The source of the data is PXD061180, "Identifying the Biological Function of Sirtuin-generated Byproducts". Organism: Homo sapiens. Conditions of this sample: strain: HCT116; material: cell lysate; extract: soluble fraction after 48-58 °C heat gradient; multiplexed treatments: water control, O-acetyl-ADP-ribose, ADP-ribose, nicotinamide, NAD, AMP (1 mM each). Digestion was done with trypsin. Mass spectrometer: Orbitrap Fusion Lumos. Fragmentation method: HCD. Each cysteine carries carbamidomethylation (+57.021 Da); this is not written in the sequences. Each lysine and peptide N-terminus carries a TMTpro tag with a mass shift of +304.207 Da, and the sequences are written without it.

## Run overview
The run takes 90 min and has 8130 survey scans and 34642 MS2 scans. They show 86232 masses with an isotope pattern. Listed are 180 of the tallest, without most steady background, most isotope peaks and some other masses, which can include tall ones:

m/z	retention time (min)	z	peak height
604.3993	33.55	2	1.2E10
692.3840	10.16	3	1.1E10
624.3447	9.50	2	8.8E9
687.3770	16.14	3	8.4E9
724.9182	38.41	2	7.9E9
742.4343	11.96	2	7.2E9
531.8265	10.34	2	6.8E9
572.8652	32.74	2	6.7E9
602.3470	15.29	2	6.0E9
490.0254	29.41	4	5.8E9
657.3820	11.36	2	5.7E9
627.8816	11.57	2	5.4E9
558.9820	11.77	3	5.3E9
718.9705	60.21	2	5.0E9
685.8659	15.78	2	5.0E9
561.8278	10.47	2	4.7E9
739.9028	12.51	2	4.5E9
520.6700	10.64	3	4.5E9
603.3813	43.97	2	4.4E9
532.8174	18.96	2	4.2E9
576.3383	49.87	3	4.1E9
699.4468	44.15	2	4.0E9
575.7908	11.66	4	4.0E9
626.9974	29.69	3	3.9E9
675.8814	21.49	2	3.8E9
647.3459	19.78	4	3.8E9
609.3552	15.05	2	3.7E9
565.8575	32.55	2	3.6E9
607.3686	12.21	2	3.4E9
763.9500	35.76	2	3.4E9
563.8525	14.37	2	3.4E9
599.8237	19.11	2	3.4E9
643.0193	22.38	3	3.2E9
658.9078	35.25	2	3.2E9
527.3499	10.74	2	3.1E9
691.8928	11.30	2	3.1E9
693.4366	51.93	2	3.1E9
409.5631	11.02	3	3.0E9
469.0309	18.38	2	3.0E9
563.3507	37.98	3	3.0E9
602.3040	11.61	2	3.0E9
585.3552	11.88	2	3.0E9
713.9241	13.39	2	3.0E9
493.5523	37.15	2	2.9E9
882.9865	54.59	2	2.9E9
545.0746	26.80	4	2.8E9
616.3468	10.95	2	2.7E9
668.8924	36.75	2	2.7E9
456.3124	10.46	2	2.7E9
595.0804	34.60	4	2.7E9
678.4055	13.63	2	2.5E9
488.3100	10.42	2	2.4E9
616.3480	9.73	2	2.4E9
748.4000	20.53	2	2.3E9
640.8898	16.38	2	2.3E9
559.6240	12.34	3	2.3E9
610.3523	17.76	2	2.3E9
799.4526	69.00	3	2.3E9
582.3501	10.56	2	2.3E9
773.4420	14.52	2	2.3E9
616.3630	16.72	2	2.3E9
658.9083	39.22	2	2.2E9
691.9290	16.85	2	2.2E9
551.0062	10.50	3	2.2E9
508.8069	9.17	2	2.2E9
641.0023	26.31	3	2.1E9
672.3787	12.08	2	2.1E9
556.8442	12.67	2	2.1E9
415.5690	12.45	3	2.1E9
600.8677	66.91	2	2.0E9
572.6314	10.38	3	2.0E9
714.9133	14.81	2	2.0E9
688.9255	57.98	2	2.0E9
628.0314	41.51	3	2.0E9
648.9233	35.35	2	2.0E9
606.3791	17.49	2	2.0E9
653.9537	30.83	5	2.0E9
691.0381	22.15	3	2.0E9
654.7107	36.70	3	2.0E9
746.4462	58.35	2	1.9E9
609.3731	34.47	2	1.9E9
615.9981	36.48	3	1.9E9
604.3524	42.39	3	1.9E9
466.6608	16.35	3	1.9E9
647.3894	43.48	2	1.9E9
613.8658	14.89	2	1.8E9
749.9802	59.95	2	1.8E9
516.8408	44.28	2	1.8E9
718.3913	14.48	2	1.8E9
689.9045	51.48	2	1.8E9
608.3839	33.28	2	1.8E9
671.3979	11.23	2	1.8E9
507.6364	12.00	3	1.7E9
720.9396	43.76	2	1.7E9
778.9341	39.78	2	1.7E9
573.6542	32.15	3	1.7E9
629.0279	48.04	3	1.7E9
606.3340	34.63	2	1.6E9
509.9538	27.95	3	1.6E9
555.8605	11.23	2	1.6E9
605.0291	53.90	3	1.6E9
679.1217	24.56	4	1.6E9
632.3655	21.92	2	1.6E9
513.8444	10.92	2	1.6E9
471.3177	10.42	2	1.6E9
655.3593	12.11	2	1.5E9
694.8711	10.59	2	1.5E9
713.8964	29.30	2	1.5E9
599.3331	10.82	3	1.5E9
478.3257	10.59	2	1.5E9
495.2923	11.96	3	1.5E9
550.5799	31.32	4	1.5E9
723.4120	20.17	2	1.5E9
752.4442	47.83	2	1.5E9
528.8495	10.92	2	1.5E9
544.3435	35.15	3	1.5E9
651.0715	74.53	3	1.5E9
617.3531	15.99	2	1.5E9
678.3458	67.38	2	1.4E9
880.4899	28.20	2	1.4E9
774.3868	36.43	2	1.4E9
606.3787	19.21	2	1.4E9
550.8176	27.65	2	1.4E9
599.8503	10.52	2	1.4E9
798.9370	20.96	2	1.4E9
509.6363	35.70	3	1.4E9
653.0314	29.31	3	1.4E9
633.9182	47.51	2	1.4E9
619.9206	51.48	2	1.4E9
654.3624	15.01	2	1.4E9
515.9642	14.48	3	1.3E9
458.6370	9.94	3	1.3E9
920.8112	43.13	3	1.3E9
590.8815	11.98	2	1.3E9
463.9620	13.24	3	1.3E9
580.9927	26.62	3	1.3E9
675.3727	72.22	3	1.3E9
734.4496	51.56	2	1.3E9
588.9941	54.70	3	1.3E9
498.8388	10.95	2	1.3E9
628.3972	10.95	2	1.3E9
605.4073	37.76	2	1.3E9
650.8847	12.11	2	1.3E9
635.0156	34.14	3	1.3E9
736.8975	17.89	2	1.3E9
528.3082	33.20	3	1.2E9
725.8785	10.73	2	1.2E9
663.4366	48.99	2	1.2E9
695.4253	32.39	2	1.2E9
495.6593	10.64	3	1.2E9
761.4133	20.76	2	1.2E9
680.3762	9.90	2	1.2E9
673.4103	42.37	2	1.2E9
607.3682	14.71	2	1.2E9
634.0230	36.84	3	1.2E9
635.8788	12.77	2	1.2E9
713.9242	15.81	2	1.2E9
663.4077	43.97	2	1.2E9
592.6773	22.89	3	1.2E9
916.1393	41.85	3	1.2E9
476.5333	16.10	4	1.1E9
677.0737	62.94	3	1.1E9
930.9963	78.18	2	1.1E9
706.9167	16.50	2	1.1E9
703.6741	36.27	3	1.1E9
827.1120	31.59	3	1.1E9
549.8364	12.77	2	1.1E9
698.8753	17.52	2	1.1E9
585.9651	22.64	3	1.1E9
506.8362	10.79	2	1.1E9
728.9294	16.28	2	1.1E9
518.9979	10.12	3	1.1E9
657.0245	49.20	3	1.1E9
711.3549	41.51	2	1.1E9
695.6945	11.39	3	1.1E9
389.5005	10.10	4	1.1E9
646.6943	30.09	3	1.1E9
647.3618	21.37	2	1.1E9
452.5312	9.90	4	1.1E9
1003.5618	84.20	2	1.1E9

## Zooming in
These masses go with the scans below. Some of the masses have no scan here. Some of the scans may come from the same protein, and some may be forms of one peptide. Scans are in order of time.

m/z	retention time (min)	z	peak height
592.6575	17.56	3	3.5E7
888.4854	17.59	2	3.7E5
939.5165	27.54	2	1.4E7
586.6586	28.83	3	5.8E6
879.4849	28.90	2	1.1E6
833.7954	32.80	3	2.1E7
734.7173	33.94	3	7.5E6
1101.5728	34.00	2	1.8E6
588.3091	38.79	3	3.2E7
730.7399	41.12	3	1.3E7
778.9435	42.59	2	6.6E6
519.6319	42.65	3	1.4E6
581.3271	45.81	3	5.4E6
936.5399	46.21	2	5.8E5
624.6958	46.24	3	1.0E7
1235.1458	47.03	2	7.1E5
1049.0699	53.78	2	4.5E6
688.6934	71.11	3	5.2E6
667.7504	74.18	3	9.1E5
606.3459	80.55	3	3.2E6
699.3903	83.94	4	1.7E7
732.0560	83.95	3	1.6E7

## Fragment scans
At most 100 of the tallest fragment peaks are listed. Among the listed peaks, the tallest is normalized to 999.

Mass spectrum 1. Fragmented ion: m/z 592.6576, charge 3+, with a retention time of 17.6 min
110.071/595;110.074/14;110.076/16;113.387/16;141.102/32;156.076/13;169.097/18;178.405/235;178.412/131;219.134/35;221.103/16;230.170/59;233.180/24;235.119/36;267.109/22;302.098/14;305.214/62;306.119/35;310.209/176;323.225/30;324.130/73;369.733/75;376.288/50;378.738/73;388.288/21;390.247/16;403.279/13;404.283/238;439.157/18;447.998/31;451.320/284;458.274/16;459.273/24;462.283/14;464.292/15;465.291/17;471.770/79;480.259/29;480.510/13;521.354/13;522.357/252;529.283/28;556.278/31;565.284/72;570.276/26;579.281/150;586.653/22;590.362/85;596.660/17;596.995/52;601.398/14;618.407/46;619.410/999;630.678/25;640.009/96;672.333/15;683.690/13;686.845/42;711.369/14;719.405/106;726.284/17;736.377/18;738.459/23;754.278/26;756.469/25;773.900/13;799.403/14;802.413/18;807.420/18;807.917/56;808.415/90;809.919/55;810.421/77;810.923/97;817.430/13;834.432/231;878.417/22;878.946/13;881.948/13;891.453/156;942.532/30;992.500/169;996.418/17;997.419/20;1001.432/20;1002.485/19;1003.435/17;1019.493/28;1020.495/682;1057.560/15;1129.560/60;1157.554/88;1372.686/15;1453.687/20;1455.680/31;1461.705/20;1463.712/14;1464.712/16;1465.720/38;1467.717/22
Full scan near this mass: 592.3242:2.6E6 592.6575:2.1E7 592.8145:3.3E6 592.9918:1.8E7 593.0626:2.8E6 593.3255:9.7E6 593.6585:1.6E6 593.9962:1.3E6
Proposed sequence: VWEDGEHPAK (99%)
From: Pseudouridylate synthase 1 homolog (PUS1, Q9Y606)
Identified fragments:
110.07,Imm-H
141.10,int(PA-CO)
169.10,int(PA)
235.12,int(HP)
267.11,int(EH)
302.10,int(EDG)
305.21,whole tag
306.12,int(GEH-H2O)
310.21,y3^2
324.13,int(GEH)
376.29,a1
378.74,y4^2
404.28,b1
439.16,int(DGEH)
451.32,y1
471.77,y6^2
522.36,y2
529.28,y7^2
570.28,b7-H2O^2
579.28,b7^2
586.65,precursor-H2O^3
590.36,b2
601.40,y3-H2O
619.41,y3
686.85,y9^2
719.41,b3
738.46,y4-H2O
756.47,y4
834.43,b4
891.45,b5
942.53,y6
992.50,a6
1002.49,b6-H2O
1020.50,b6
1057.56,y7
1129.56,a7
1157.55,b7
1372.69,y9

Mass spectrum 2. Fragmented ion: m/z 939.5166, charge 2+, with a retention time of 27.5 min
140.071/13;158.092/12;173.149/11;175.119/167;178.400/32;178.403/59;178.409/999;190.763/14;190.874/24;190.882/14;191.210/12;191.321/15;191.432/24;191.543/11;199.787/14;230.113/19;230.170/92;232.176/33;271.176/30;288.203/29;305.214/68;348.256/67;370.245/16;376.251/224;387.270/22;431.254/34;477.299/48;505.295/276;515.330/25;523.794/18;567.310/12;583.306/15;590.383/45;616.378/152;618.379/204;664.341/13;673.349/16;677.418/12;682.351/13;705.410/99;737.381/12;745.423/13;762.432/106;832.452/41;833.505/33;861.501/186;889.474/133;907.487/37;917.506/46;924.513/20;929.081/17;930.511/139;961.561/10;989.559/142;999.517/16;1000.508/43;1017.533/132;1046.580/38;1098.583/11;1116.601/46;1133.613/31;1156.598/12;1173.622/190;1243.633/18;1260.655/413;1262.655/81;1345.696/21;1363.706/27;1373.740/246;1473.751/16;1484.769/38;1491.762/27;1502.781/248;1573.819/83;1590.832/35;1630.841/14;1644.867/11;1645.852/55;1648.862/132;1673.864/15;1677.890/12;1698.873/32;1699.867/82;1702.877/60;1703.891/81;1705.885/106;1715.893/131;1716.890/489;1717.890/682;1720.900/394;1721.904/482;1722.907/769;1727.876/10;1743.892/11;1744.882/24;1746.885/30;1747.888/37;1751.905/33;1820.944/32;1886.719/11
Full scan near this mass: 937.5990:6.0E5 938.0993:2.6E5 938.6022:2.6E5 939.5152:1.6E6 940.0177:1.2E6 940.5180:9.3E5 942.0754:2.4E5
Proposed sequence: AEISGVQGSETQVLR (99%)
From: EH domain-binding protein 1-like protein 1 (EHBP1L1, Q8N3D4)
Identified fragments:
158.09,y1-NH3
175.12,y1
230.11,int(TQ)
271.18,y2-NH3
288.20,y2
305.21,whole tag
348.26,a1
370.25,y3-NH3
376.25,b1
387.27,y3
477.30,a2
505.30,b2
515.33,y4
590.38,a3
616.38,y5
618.38,b3
677.42,a4
705.41,b4
745.42,y6
762.43,b5
832.45,y7
833.51,a6
861.50,b6
889.47,y8
930.51,precursor-H2O^2
961.56,a7
989.56,b7
999.52,y9-H2O
1000.51,y9-NH3
1017.53,y9
1046.58,b8
1098.58,y10-H2O
1116.60,y10
1133.61,b9
1156.60,y11-NH3
1173.62,y11
1243.63,y12-NH3
1260.66,y12
1262.66,b10
1345.70,b11-H2O
1363.71,b11
1373.74,y13
1473.75,b12-H2O
1484.77,y14-H2O
1491.76,b12
1502.78,y14
1590.83,b13

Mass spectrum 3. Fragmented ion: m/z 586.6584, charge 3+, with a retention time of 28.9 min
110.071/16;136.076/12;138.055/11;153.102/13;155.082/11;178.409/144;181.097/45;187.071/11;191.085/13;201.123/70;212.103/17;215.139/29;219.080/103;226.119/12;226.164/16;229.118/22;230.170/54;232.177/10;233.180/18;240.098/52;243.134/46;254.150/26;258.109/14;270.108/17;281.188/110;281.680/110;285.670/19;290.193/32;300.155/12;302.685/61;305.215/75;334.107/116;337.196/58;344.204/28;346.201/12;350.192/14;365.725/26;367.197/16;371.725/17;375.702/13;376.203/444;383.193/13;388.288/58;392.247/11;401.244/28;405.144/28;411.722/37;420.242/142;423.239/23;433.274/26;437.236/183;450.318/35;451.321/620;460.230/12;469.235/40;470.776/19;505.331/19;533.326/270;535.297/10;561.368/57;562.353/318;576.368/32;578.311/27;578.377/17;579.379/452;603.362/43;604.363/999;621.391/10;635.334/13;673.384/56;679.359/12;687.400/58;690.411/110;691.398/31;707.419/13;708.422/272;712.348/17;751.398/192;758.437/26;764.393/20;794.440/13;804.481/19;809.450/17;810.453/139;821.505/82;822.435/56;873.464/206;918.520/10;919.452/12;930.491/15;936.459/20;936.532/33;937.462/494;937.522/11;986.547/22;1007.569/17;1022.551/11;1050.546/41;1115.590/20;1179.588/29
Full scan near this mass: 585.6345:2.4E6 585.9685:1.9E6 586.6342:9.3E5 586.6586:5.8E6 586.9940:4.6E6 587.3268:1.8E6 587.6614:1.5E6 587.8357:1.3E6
Proposed sequence: DLAM[+15.9949]ADLEQK (99%)
From: TNF receptor-associated factor 2 (TRAF2, Q12933)
Identified fragments:
187.07,int(AD)
191.09,int(AM[+15.9949]-CO)
201.12,int(DL-CO)
215.14,int(LE-CO)
219.08,int(AM[+15.9949])
226.16,y1^2
229.12,int(DL)
240.10,int(EQ-H2O)
243.13,int(LE)
258.11,int(EQ)
281.68,y2-NH3^2
290.19,y2^2
300.16,int(ADL)
305.22,whole tag
334.11,int(M[+15.9949]AD)
346.20,y3-NH3^2
392.25,a1
405.14,int(AM[+15.9949]AD)
420.24,b1
451.32,y1
505.33,a2
533.33,b2
561.37,y2-H2O
562.35,y2-NH3
576.37,a3
579.38,y2
604.36,b3
687.40,b4-CH4SO
690.41,y3-H2O
691.40,y3-NH3
708.42,y3
751.40,b4
758.44,b5-CH4SO
794.44,a5
804.48,y4-NH3
821.51,y4
822.44,b5
873.46,b6-CH4SO
918.52,y5-H2O
919.45,b6-H2O
936.53,y5
937.46,b6
986.55,b7-CH4SO
1007.57,y6
1022.55,a7
1050.55,b7
1115.59,b8-CH4SO
1179.59,b8

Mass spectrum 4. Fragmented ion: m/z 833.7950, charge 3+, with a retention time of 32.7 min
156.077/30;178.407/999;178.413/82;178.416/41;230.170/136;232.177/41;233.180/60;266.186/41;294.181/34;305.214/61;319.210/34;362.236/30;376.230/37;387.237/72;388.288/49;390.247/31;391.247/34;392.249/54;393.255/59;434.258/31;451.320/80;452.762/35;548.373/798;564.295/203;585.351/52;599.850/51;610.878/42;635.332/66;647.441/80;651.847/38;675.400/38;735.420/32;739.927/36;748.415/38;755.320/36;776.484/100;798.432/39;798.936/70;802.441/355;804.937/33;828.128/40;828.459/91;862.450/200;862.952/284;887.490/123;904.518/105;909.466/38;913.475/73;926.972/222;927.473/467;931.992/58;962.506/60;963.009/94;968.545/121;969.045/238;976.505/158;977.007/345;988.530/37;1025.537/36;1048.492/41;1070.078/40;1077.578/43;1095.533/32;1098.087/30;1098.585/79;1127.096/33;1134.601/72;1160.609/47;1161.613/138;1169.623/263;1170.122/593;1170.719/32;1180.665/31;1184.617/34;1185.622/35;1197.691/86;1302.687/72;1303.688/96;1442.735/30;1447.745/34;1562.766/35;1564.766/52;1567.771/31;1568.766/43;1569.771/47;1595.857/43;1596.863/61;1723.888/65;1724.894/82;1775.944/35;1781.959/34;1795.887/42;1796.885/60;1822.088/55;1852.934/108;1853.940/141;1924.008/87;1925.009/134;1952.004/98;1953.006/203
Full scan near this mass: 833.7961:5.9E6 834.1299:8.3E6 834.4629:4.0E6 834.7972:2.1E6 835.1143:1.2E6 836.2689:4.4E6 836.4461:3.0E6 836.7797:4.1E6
Proposed sequence: GSDALRPPVPQGEDEVPK (99%)
From: EH domain-binding protein 1-like protein 1 (EHBP1L1, Q8N3D4)
Identified fragments:
294.18,int(PPV)
305.21,whole tag
362.24,b1
451.32,y1
452.76,b6^2
548.37,y2
564.30,b3
635.33,b4
647.44,y3
651.85,y9^2
748.42,b5
776.48,y4
798.43,y12^2
798.94,y12^2+i
804.94,b13^2
862.45,b14^2
862.95,b14^2+i
887.49,b6-NH3
904.52,b6
926.97,b15^2
927.47,b15^2+i
968.55,y15^2
969.05,y15^2+i
976.51,b16^2
977.01,b16^2+i
1077.58,y7
1180.67,b9-NH3
1197.69,b9
1302.69,y9
1303.69,y9+i
1595.86,y12
1596.86,y12+i
1723.89,b14
1724.89,b14+i
1852.93,b15
1853.94,b15+i
1924.01,a16
1925.01,a16+i
1952.00,b16
1953.01,b16+i

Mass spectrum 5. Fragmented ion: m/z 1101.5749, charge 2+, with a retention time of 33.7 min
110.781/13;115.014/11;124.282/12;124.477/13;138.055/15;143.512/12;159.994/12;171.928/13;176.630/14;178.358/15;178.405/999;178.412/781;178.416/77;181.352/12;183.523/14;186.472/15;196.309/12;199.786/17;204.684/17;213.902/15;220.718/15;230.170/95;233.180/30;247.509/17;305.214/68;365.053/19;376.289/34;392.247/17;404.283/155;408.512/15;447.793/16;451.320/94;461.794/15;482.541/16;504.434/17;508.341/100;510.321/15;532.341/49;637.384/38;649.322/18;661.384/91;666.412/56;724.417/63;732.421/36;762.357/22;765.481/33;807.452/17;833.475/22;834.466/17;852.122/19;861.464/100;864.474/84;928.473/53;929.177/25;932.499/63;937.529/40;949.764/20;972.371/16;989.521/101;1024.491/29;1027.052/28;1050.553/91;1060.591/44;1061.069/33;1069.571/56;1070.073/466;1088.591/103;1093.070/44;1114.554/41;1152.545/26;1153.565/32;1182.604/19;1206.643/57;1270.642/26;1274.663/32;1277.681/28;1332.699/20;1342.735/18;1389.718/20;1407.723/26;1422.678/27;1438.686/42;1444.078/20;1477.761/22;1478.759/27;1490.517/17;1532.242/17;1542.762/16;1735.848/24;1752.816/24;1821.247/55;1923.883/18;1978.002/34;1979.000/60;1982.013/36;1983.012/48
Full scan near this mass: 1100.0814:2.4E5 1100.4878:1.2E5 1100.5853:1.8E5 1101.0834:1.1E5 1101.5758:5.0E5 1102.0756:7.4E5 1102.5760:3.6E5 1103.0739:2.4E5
Proposed sequence: VQEAEAGVWGM[+15.9949]SEGK (99%)
From: EH domain-binding protein 1-like protein 1 (EHBP1L1, Q8N3D4)
Identified fragments:
305.21,whole tag
376.29,a1
404.28,b1
451.32,y1
508.34,y2
532.34,b2
637.38,y3
661.38,b3
724.42,y4
732.42,b4
807.45,y5-CH4SO
861.46,b5
864.47,y6-CH4SO
928.47,y6
932.50,b6
989.52,b7
1050.55,y7-CH4SO
1060.59,a8
1069.57,precursor-CH4SO^2
1088.59,b8
1114.55,y7
1206.64,y9-CH4SO
1270.64,y9
1274.66,b9
1277.68,y10-CH4SO
1477.76,y12-CH4SO
1478.76,y12-CH4SO+i

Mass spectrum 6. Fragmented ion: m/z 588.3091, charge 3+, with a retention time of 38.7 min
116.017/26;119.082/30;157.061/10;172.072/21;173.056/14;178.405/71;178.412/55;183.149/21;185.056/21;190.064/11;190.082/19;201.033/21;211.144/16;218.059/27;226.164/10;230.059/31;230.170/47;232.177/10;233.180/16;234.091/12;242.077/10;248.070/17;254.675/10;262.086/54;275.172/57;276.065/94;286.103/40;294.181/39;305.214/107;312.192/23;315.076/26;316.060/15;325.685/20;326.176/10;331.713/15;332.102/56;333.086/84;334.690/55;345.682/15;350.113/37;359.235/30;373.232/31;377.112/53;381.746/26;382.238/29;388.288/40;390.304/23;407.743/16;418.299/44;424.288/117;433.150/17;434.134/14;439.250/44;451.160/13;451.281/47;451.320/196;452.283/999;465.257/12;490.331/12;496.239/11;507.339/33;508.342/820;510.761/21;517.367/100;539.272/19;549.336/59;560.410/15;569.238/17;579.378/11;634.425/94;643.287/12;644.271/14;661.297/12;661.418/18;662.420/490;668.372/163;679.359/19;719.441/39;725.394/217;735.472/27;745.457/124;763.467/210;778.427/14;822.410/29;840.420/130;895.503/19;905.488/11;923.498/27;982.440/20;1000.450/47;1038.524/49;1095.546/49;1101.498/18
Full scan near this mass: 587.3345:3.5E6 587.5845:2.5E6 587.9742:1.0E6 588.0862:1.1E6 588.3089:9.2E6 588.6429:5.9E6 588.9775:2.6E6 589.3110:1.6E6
Proposed sequence: FPLTCDGCGK (99%)
From: TNF receptor-associated factor 2 (TRAF2, Q12933)
Identified fragments:
173.06,int(DG)
183.15,int(PL-CO)
190.06,int(GC-CO)
211.14,int(PL)
218.06,int(GC)
226.16,y1^2
234.09,int(TC-CO)
248.07,int(CD-CO)
254.68,y2^2
262.09,int(TC)
276.07,int(CD)
294.18,int(PLT-H2O)
305.21,whole tag
312.19,int(PLT)
326.18,y3-NH3^2
333.09,int(CDG)
334.69,y3^2
377.11,int(TCD)
424.29,a1
434.13,int(TCDG)
451.32,y1
452.28,b1
490.33,y2-H2O
508.34,y2
549.34,b2
634.43,a3
644.27,int(PLTCDG)
662.42,b3
668.37,y3
725.39,y4
735.47,a4
745.46,b4-H2O
763.47,b4
822.41,y5-H2O
840.42,y5
895.50,a5
905.49,b5-H2O
923.50,b5
982.44,y6-H2O
1000.45,y6
1038.52,b6
1095.55,b7
1101.50,y7

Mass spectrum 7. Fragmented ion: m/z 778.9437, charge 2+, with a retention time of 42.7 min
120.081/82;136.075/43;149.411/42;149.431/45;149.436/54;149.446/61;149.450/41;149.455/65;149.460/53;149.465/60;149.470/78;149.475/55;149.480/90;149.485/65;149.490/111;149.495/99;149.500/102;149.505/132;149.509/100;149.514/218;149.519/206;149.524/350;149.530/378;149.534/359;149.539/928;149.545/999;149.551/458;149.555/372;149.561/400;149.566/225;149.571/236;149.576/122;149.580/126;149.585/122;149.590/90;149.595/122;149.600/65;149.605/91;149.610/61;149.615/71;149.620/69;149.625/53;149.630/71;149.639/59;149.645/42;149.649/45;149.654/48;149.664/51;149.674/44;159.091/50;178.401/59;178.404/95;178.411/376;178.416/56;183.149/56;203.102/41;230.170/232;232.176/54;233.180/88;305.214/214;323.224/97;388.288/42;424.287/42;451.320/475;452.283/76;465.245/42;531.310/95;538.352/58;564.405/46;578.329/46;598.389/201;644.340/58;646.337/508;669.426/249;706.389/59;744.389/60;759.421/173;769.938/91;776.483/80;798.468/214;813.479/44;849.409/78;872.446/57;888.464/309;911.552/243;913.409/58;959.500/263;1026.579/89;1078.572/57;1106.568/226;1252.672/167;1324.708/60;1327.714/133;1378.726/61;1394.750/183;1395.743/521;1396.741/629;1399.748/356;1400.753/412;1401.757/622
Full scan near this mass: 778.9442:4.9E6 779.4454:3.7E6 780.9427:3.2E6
Proposed sequence: PEDIEAFK (99%)
From: Dihydrolipoyllysine-residue acetyltransferase component of pyruvate dehydrogenase complex, mitochondrial (DLAT, P10515)
Identified fragments:
120.08,Imm-F
305.21,whole tag
451.32,y1
531.31,b2
598.39,y2
646.34,b3
669.43,y3
759.42,b4
769.94,precursor-H2O^2
798.47,y4
888.46,b5
911.55,y5
959.50,b6
1026.58,y6
1078.57,a7
1106.57,b7

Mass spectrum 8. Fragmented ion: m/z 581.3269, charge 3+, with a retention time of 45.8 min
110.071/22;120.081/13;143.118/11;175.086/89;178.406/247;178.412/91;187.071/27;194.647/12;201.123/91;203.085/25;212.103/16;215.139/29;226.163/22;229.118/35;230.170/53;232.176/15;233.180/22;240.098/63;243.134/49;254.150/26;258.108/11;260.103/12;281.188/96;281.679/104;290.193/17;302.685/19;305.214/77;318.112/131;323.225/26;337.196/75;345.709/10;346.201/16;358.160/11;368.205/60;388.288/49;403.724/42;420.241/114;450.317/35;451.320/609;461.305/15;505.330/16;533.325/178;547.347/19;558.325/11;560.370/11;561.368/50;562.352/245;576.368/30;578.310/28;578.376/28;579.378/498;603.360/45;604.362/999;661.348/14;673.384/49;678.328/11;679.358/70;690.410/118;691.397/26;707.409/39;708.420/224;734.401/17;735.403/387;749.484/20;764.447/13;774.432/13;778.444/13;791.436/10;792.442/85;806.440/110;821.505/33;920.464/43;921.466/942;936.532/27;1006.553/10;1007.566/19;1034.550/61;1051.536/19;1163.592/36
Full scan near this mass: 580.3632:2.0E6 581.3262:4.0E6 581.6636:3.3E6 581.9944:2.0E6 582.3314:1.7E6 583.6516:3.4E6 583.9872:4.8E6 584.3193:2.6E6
Against scan 3, this peptide measures about 15.99 Da lighter. Shared peaks include that scan's y1, y1^2, y2, y2^2, y3, y4, y5 and y6. Moved by the same mass: that scan's b4 to 735.40, b5 to 806.44, b6 to 921.47, b7 to 1034.55, b8 to 1163.59.
Proposed sequence: DLAMADLEQK (99%)
From: TNF receptor-associated factor 2 (TRAF2, Q12933)
Identified fragments:
187.07,int(AD)
201.12,int(DL-CO)
203.09,int(AM)
215.14,int(LE-CO)
226.16,y1^2
229.12,int(DL)
240.10,int(EQ-H2O)
243.13,int(LE)
258.11,int(EQ)
281.68,y2-NH3^2
290.19,y2^2
305.21,whole tag
318.11,int(MAD)
345.71,y3-H2O^2
346.20,y3-NH3^2
358.16,int(DLE)
420.24,b1
451.32,y1
505.33,a2
533.33,b2
561.37,y2-H2O
562.35,y2-NH3
576.37,a3
579.38,y2
604.36,b3
690.41,y3-H2O
691.40,y3-NH3
707.41,a4
708.42,y3
735.40,b4
778.44,a5
806.44,b5
821.51,y4
921.47,b6
936.53,y5
1006.55,a7
1007.57,y6
1034.55,b7
1163.59,b8

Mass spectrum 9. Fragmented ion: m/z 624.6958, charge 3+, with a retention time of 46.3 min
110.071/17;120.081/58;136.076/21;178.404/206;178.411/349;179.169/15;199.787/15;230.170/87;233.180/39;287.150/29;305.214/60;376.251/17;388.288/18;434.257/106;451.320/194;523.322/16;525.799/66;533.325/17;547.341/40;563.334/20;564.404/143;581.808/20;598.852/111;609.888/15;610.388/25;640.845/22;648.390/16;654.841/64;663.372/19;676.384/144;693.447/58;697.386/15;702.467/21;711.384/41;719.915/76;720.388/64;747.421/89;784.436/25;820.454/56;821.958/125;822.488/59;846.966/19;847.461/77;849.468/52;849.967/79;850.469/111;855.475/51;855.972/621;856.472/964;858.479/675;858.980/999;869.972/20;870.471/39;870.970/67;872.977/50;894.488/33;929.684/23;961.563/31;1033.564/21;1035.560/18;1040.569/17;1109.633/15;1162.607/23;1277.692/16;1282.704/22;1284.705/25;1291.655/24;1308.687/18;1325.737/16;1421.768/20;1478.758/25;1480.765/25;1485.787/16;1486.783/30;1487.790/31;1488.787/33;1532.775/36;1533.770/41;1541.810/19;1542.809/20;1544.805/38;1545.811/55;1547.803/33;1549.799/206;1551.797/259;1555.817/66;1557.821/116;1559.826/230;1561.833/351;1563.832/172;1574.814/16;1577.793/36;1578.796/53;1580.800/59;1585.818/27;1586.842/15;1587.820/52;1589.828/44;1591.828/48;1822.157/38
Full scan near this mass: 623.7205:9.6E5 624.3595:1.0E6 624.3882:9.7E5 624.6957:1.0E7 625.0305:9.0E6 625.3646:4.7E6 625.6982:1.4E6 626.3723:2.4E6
Proposed sequence: ELEAFREELK (99%)
From: Alpha-2-macroglobulin receptor-associated protein (LRPAP1, P30533)
Identified fragments:
120.08,Imm-F
305.21,whole tag
434.26,b1
451.32,y1
525.80,b6^2
547.34,b2
563.33,y6^2
564.40,y2
581.81,b7-NH3^2
598.85,y7^2
648.39,a3
654.84,b8^2
663.37,y8^2
676.38,b3
693.45,y3
711.38,b9^2
719.92,y9^2
747.42,b4
822.49,y4
894.49,b5
961.56,y5-NH3
1033.56,b6-NH3
1162.61,b7-NH3
1291.66,b8-NH3
1308.69,b8
1325.74,y8
1421.77,b9

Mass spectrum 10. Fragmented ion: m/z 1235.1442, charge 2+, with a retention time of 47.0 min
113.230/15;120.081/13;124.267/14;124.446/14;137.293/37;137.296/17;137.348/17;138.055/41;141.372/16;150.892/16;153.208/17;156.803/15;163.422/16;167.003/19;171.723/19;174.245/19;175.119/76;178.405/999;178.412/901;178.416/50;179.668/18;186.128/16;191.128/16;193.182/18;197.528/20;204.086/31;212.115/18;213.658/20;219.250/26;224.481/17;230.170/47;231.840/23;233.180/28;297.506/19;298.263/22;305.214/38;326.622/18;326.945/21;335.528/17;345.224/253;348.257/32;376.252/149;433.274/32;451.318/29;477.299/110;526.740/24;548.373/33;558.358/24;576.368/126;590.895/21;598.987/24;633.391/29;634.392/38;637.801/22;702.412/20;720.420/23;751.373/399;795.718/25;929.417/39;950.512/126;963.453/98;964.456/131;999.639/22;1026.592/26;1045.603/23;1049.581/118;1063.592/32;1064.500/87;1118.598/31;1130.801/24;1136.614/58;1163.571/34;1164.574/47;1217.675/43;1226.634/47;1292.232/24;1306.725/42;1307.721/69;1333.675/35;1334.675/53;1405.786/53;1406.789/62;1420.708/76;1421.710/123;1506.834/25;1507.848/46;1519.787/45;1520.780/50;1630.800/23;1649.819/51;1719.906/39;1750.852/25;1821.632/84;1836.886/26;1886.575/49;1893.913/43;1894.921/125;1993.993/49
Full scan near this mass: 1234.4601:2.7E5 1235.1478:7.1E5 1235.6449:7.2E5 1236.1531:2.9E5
Proposed sequence: ATVGSTEVSVAVTPDGYADAVR (99%)
From: Bifunctional peptidase and (3S)-lysyl hydroxylase JMJD7 (JMJD7, P0C870) (or a close relative)
Identified fragments:
175.12,y1
305.21,whole tag
345.22,y3
348.26,a1
376.25,b1
477.30,b2
548.37,a3
558.36,b3-H2O
576.37,b3
633.39,b4
702.41,b5-H2O
720.42,b5
751.37,y7
950.51,b7
963.45,y9
1049.58,b8
1064.50,y10
1118.60,b9-H2O
1136.61,b9
1163.57,y11
1164.57,y11+i
1217.68,b10-H2O
1226.63,precursor-NH3^2
1306.73,b11
1333.68,y13
1334.68,y13+i
1405.79,b12
1406.79,b12+i
1420.71,y14
1421.71,y14+i
1506.83,b13
1519.79,y15
1520.78,y15+i
1630.80,y16-H2O
1836.89,y18
1893.91,y19

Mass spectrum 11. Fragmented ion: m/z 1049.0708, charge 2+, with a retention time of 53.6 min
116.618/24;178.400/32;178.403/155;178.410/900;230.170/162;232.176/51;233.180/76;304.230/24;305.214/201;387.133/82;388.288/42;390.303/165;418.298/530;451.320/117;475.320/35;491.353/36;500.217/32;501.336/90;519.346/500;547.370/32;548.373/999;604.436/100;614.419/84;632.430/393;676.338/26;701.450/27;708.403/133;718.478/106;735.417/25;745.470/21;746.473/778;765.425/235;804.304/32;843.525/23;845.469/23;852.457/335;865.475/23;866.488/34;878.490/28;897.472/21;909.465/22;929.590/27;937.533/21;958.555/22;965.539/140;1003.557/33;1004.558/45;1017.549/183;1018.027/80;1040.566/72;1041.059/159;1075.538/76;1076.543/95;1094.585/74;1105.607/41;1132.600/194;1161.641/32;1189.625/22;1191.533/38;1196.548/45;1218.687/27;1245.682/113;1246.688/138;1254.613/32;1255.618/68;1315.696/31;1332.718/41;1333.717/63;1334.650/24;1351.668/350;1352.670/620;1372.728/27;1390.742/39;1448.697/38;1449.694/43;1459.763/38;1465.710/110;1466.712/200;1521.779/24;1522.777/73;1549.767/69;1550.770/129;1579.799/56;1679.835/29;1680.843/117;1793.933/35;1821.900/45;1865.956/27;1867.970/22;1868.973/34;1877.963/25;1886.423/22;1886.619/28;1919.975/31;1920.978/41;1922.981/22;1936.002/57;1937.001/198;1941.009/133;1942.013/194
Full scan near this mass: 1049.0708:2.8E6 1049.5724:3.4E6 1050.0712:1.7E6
Proposed sequence: LTINPCEISGCPK (99%)
From: Proteasome activator complex subunit 4 (PSME4, Q14997)
Identified fragments:
305.21,whole tag
387.13,int(PCE)
390.30,a1
418.30,b1
451.32,y1
491.35,a2
500.22,int(PCEI)
501.34,b2-H2O
519.35,b2
548.37,y2
604.44,a3
614.42,b3-H2O
632.43,b3
676.34,y9^2
708.40,y3
718.48,a4
746.47,b4
765.43,y4
843.53,b5
852.46,y5
965.54,y6
1003.56,b6
1040.57,precursor-NH3^2
1041.06,precursor-NH3^2+i
1094.59,y7
1132.60,b7
1245.68,b8
1246.69,b8+i
1254.61,y8
1315.70,b9-NH3
1332.72,b9
1333.72,b9+i
1334.65,y9-NH3
1351.67,y9
1465.71,y10
1521.78,a11
1549.77,b11
1679.84,y12

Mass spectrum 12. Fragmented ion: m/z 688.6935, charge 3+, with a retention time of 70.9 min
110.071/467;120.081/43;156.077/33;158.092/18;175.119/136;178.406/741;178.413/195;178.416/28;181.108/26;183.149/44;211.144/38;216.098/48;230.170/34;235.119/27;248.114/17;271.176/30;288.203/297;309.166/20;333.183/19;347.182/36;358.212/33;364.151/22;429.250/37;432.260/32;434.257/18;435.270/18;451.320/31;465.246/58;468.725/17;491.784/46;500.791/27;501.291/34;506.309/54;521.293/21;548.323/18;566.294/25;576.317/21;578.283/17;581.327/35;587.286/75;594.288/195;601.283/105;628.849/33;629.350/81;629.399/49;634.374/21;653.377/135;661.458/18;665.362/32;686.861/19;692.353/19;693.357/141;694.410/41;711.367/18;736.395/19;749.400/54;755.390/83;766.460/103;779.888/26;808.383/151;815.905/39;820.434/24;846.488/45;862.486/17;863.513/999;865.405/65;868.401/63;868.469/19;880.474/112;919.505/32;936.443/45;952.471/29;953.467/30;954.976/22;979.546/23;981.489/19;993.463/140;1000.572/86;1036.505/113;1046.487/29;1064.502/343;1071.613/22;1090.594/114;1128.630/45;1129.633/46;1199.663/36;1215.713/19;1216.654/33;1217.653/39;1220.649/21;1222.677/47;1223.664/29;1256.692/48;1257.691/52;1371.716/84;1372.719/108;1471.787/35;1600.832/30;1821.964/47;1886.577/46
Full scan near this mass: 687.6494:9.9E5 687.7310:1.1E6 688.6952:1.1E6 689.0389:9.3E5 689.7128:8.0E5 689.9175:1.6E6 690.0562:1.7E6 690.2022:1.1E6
Proposed sequence: CEVN[+0.9840]GAGAHPLFAFLR (99%)
From: Glutathione peroxidase 1 (GPX1, P07203)
Identified fragments:
110.07,Imm-H
120.08,Imm-F
158.09,y1-NH3
175.12,y1
183.15,int(PL-CO)
211.14,int(PL)
235.12,int(HP)
271.18,y2-NH3
288.20,y2
358.21,int(PLF)
429.25,int(PLFA)
432.26,y7^2
435.27,y3
465.25,b1
500.79,y8^2
501.29,y8^2+i
506.31,y4
566.29,a2
576.32,int(PLFAF)
594.29,b2
601.28,b9^2
628.85,y12^2
653.38,y5
665.36,a3
693.36,b3
766.46,y6
779.89,b12^2
808.38,b4
846.49,y7-NH3
863.51,y7
865.41,b5
936.44,b6
993.46,b7
1000.57,y8
1036.51,a8
1046.49,b8-H2O
1064.50,b8
1071.61,y9
1128.63,y10
1129.63,y10+i
1199.66,y11
1256.69,y12
1257.69,y12+i
1371.72,y13
1372.72,y13+i

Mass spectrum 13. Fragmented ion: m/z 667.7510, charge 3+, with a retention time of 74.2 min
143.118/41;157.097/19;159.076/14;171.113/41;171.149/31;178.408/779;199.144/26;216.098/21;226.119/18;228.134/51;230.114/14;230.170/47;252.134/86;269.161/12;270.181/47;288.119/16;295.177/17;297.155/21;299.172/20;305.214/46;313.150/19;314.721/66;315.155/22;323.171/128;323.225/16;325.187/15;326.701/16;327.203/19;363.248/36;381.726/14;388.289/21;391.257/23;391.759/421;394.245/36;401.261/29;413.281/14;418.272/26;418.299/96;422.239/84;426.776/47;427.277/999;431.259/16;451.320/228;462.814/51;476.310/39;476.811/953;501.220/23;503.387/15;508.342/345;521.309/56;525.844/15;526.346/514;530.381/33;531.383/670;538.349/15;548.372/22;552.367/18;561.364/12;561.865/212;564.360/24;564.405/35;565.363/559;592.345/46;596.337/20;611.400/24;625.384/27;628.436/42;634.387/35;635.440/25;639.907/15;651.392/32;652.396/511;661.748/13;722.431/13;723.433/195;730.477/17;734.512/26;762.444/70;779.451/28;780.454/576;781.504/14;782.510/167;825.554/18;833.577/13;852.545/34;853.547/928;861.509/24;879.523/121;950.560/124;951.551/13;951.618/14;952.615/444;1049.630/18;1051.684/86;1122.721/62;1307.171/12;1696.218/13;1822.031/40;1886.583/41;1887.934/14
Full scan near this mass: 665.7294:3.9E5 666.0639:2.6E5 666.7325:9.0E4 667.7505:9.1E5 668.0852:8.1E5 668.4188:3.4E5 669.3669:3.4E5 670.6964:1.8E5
Proposed sequence: LLPPGAVVAVGASGGK (99%)
From: Cytoplasmic tRNA 2-thiolation protein 1 (CTU1, Q7Z7A3)
Identified fragments:
143.12,int(AV-CO)
157.10,int(VG)
159.08,int(AS)
171.11,int(AV)
171.15,int(VV-CO)
199.14,int(VV)
216.10,int(GAS)
226.12,int(PGA)
228.13,int(GAV)
252.13,int(PPG)
270.18,int(AVV)
299.17,int(AVGA)
305.21,whole tag
323.17,int(PPGA)
325.19,int(PGAV)
326.70,y4^2
327.20,int(GAVV)
381.73,y6-H2O^2
418.30,b1
422.24,int(PPGAV)
431.26,y7-H2O^2
451.32,y1
503.39,a2
508.34,y2
521.31,int(PPGAVV)
531.38,b2
565.36,y3
628.44,b3
634.39,y4-H2O
652.40,y4
661.75,precursor-H2O^3
723.43,y5
762.44,y6-H2O
780.45,y6
782.51,b5
825.55,a6
853.55,b6
861.51,y7-H2O
879.52,y7
950.56,y8
952.62,b7
1049.63,y9
1051.68,b8
1122.72,b9

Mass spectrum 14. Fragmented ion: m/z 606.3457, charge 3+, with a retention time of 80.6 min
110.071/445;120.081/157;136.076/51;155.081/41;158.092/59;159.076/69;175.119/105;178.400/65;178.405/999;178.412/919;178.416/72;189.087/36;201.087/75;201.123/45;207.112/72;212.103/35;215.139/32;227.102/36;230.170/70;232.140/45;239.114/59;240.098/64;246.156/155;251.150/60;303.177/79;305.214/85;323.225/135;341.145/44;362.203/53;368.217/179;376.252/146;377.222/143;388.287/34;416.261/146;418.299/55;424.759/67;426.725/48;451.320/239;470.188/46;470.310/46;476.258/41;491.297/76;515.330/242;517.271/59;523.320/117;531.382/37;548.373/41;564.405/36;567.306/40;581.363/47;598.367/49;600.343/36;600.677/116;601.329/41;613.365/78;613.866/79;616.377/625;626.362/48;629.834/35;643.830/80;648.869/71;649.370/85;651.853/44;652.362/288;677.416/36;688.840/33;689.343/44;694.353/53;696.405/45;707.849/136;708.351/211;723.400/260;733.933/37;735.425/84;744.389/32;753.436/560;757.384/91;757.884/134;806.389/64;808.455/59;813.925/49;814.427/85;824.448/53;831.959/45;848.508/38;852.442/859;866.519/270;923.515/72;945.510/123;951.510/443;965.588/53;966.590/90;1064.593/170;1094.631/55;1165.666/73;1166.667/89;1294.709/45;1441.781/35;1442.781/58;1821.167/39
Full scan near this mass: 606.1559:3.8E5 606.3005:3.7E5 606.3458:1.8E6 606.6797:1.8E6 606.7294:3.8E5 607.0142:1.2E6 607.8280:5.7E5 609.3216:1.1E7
Proposed sequence: AFEAEVLHTVLAGR (99%)
From: Cytoplasmic tRNA 2-thiolation protein 1 (CTU1, Q7Z7A3)
Identified fragments:
110.07,Imm-H
120.08,Imm-F
158.09,y1-NH3
175.12,y1
201.09,int(EA)
201.12,int(TV)
232.14,y2
239.11,int(HT)
251.15,int(LH)
303.18,y3
305.21,whole tag
368.22,y7-H2O^2
376.25,b1
377.22,y7^2
416.26,y4
424.76,y8-H2O^2
515.33,y5
523.32,b2
598.37,y6-H2O
600.34,precursor-H2O^3
601.33,b8^2
616.38,y6
651.85,b9^2
652.36,b3
723.40,b4
735.43,y7-H2O
753.44,y7
824.45,a5
848.51,y8-H2O
852.44,b5
866.52,y8
923.52,a6
951.51,b6
965.59,y9
1064.59,b7
1094.63,y10
1165.67,y11
1166.67,y11+i
1294.71,y12
1441.78,y13
1442.78,y13+i

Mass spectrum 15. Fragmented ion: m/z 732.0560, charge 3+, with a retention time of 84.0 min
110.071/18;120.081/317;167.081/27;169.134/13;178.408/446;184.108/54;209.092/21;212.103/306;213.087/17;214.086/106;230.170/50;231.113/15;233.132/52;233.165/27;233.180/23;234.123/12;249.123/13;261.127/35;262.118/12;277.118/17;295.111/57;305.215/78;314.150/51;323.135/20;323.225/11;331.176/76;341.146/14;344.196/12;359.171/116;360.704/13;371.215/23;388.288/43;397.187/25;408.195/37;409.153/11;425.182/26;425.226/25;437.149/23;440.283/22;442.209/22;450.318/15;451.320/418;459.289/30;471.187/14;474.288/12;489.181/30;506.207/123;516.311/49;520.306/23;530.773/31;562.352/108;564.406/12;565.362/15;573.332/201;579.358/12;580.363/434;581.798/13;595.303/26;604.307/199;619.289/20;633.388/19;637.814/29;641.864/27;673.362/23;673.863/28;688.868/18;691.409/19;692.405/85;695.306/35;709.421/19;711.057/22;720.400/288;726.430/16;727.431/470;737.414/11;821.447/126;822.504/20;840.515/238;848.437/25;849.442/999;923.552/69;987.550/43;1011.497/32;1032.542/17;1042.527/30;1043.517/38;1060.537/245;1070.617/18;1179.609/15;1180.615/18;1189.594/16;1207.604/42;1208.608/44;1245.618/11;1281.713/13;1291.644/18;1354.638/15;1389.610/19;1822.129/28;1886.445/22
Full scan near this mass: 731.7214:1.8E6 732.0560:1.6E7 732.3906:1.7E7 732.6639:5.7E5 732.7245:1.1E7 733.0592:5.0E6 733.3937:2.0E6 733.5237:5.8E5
Proposed sequence: PGGGFEPNFM[+15.9949]LFEK (99%)
From: Glutathione peroxidase 1 (GPX1, P07203)
Identified fragments:
120.08,Imm-F
184.11,int(PN-CO)
212.10,int(PN)
233.13,int(M[+15.9949]L-CO)
234.12,int(NF-CO)
249.12,int(FE-CO)
261.13,int(M[+15.9949]L)
262.12,int(NF)
277.12,int(FE)
295.11,int(FM[+15.9949])
305.22,whole tag
323.14,int(EPN-H2O)
341.15,int(EPN)
359.17,int(PNF)
408.20,int(FM[+15.9949]L)
409.15,int(NFM[+15.9949])
451.32,y1
459.29,b2
506.21,int(PNFM[+15.9949])
516.31,b3
562.35,y2-H2O
573.33,b4
580.36,y2
619.29,int(PNFM[+15.9949]L)
673.36,y8^2
673.86,y8^2+i
692.41,a5
709.42,y3-H2O
720.40,b5
727.43,y3
821.45,a6
822.50,y4-H2O
840.52,y4
849.44,b6
923.55,y5-CH4SO
987.55,y5
1032.54,a8
1042.53,b8-H2O
1043.52,b8-NH3
1060.54,b8
1070.62,y6-CH4SO
1179.61,a9
1180.62,a9+i
1189.59,b9-H2O
1207.60,b9
1208.61,b9+i
1281.71,y8-CH4SO
1354.64,b10

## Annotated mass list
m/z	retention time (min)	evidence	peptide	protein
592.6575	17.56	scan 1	VWEDGEHPAK	PUS1
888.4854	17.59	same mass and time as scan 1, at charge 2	VWEDGEHPAK	PUS1
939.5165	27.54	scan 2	AEISGVQGSETQVLR	EHBP1L1
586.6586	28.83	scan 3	DLAM[+15.9949]ADLEQK	TRAF2
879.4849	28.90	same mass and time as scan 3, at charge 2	DLAM[+15.9949]ADLEQK	TRAF2
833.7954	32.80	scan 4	GSDALRPPVPQGEDEVPK	EHBP1L1
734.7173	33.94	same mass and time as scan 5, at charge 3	VQEAEAGVWGM[+15.9949]SEGK	EHBP1L1
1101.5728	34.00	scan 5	VQEAEAGVWGM[+15.9949]SEGK	EHBP1L1
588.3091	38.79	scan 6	FPLTCDGCGK	TRAF2
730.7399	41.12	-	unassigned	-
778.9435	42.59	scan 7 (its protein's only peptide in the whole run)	PEDIEAFK	DLAT (rests on one peptide)
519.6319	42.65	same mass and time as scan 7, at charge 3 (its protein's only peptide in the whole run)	PEDIEAFK	DLAT (rests on one peptide)
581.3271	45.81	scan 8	DLAMADLEQK	TRAF2
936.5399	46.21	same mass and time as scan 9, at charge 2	ELEAFREELK	LRPAP1
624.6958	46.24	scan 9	ELEAFREELK	LRPAP1
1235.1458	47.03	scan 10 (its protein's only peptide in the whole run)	ATVGSTEVSVAVTPDGYADAVR	JMJD7 (or a close relative) (rests on one peptide)
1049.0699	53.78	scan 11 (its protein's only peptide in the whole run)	LTINPCEISGCPK	PSME4 (rests on one peptide)
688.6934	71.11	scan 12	CEVN[+0.9840]GAGAHPLFAFLR	GPX1
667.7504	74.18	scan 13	LLPPGAVVAVGASGGK	CTU1
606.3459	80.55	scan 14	AFEAEVLHTVLAGR	CTU1
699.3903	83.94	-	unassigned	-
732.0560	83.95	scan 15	PGGGFEPNFM[+15.9949]LFEK	GPX1

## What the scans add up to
- Scans 2, 4 and 5: 3 peptides of EH domain-binding protein 1-like protein 1 (EHBP1L1, Q8N3D4). These scans cover residues 309-326 and 919-948 of its 1523 residues.
- Scans 3, 6 and 8: 2 peptides of TNF receptor-associated factor 2 (TRAF2, Q12933). These scans cover residues 185-194 and 332-341 of its 501 residues.
- Scans 12 and 15: 2 peptides of Glutathione peroxidase 1 (GPX1, P07203). These scans cover residues 101-130 of its 203 residues.
- Scans 13 and 14: 2 peptides of Cytoplasmic tRNA 2-thiolation protein 1 (CTU1, Q7Z7A3). These scans cover residues 33-62 of its 348 residues.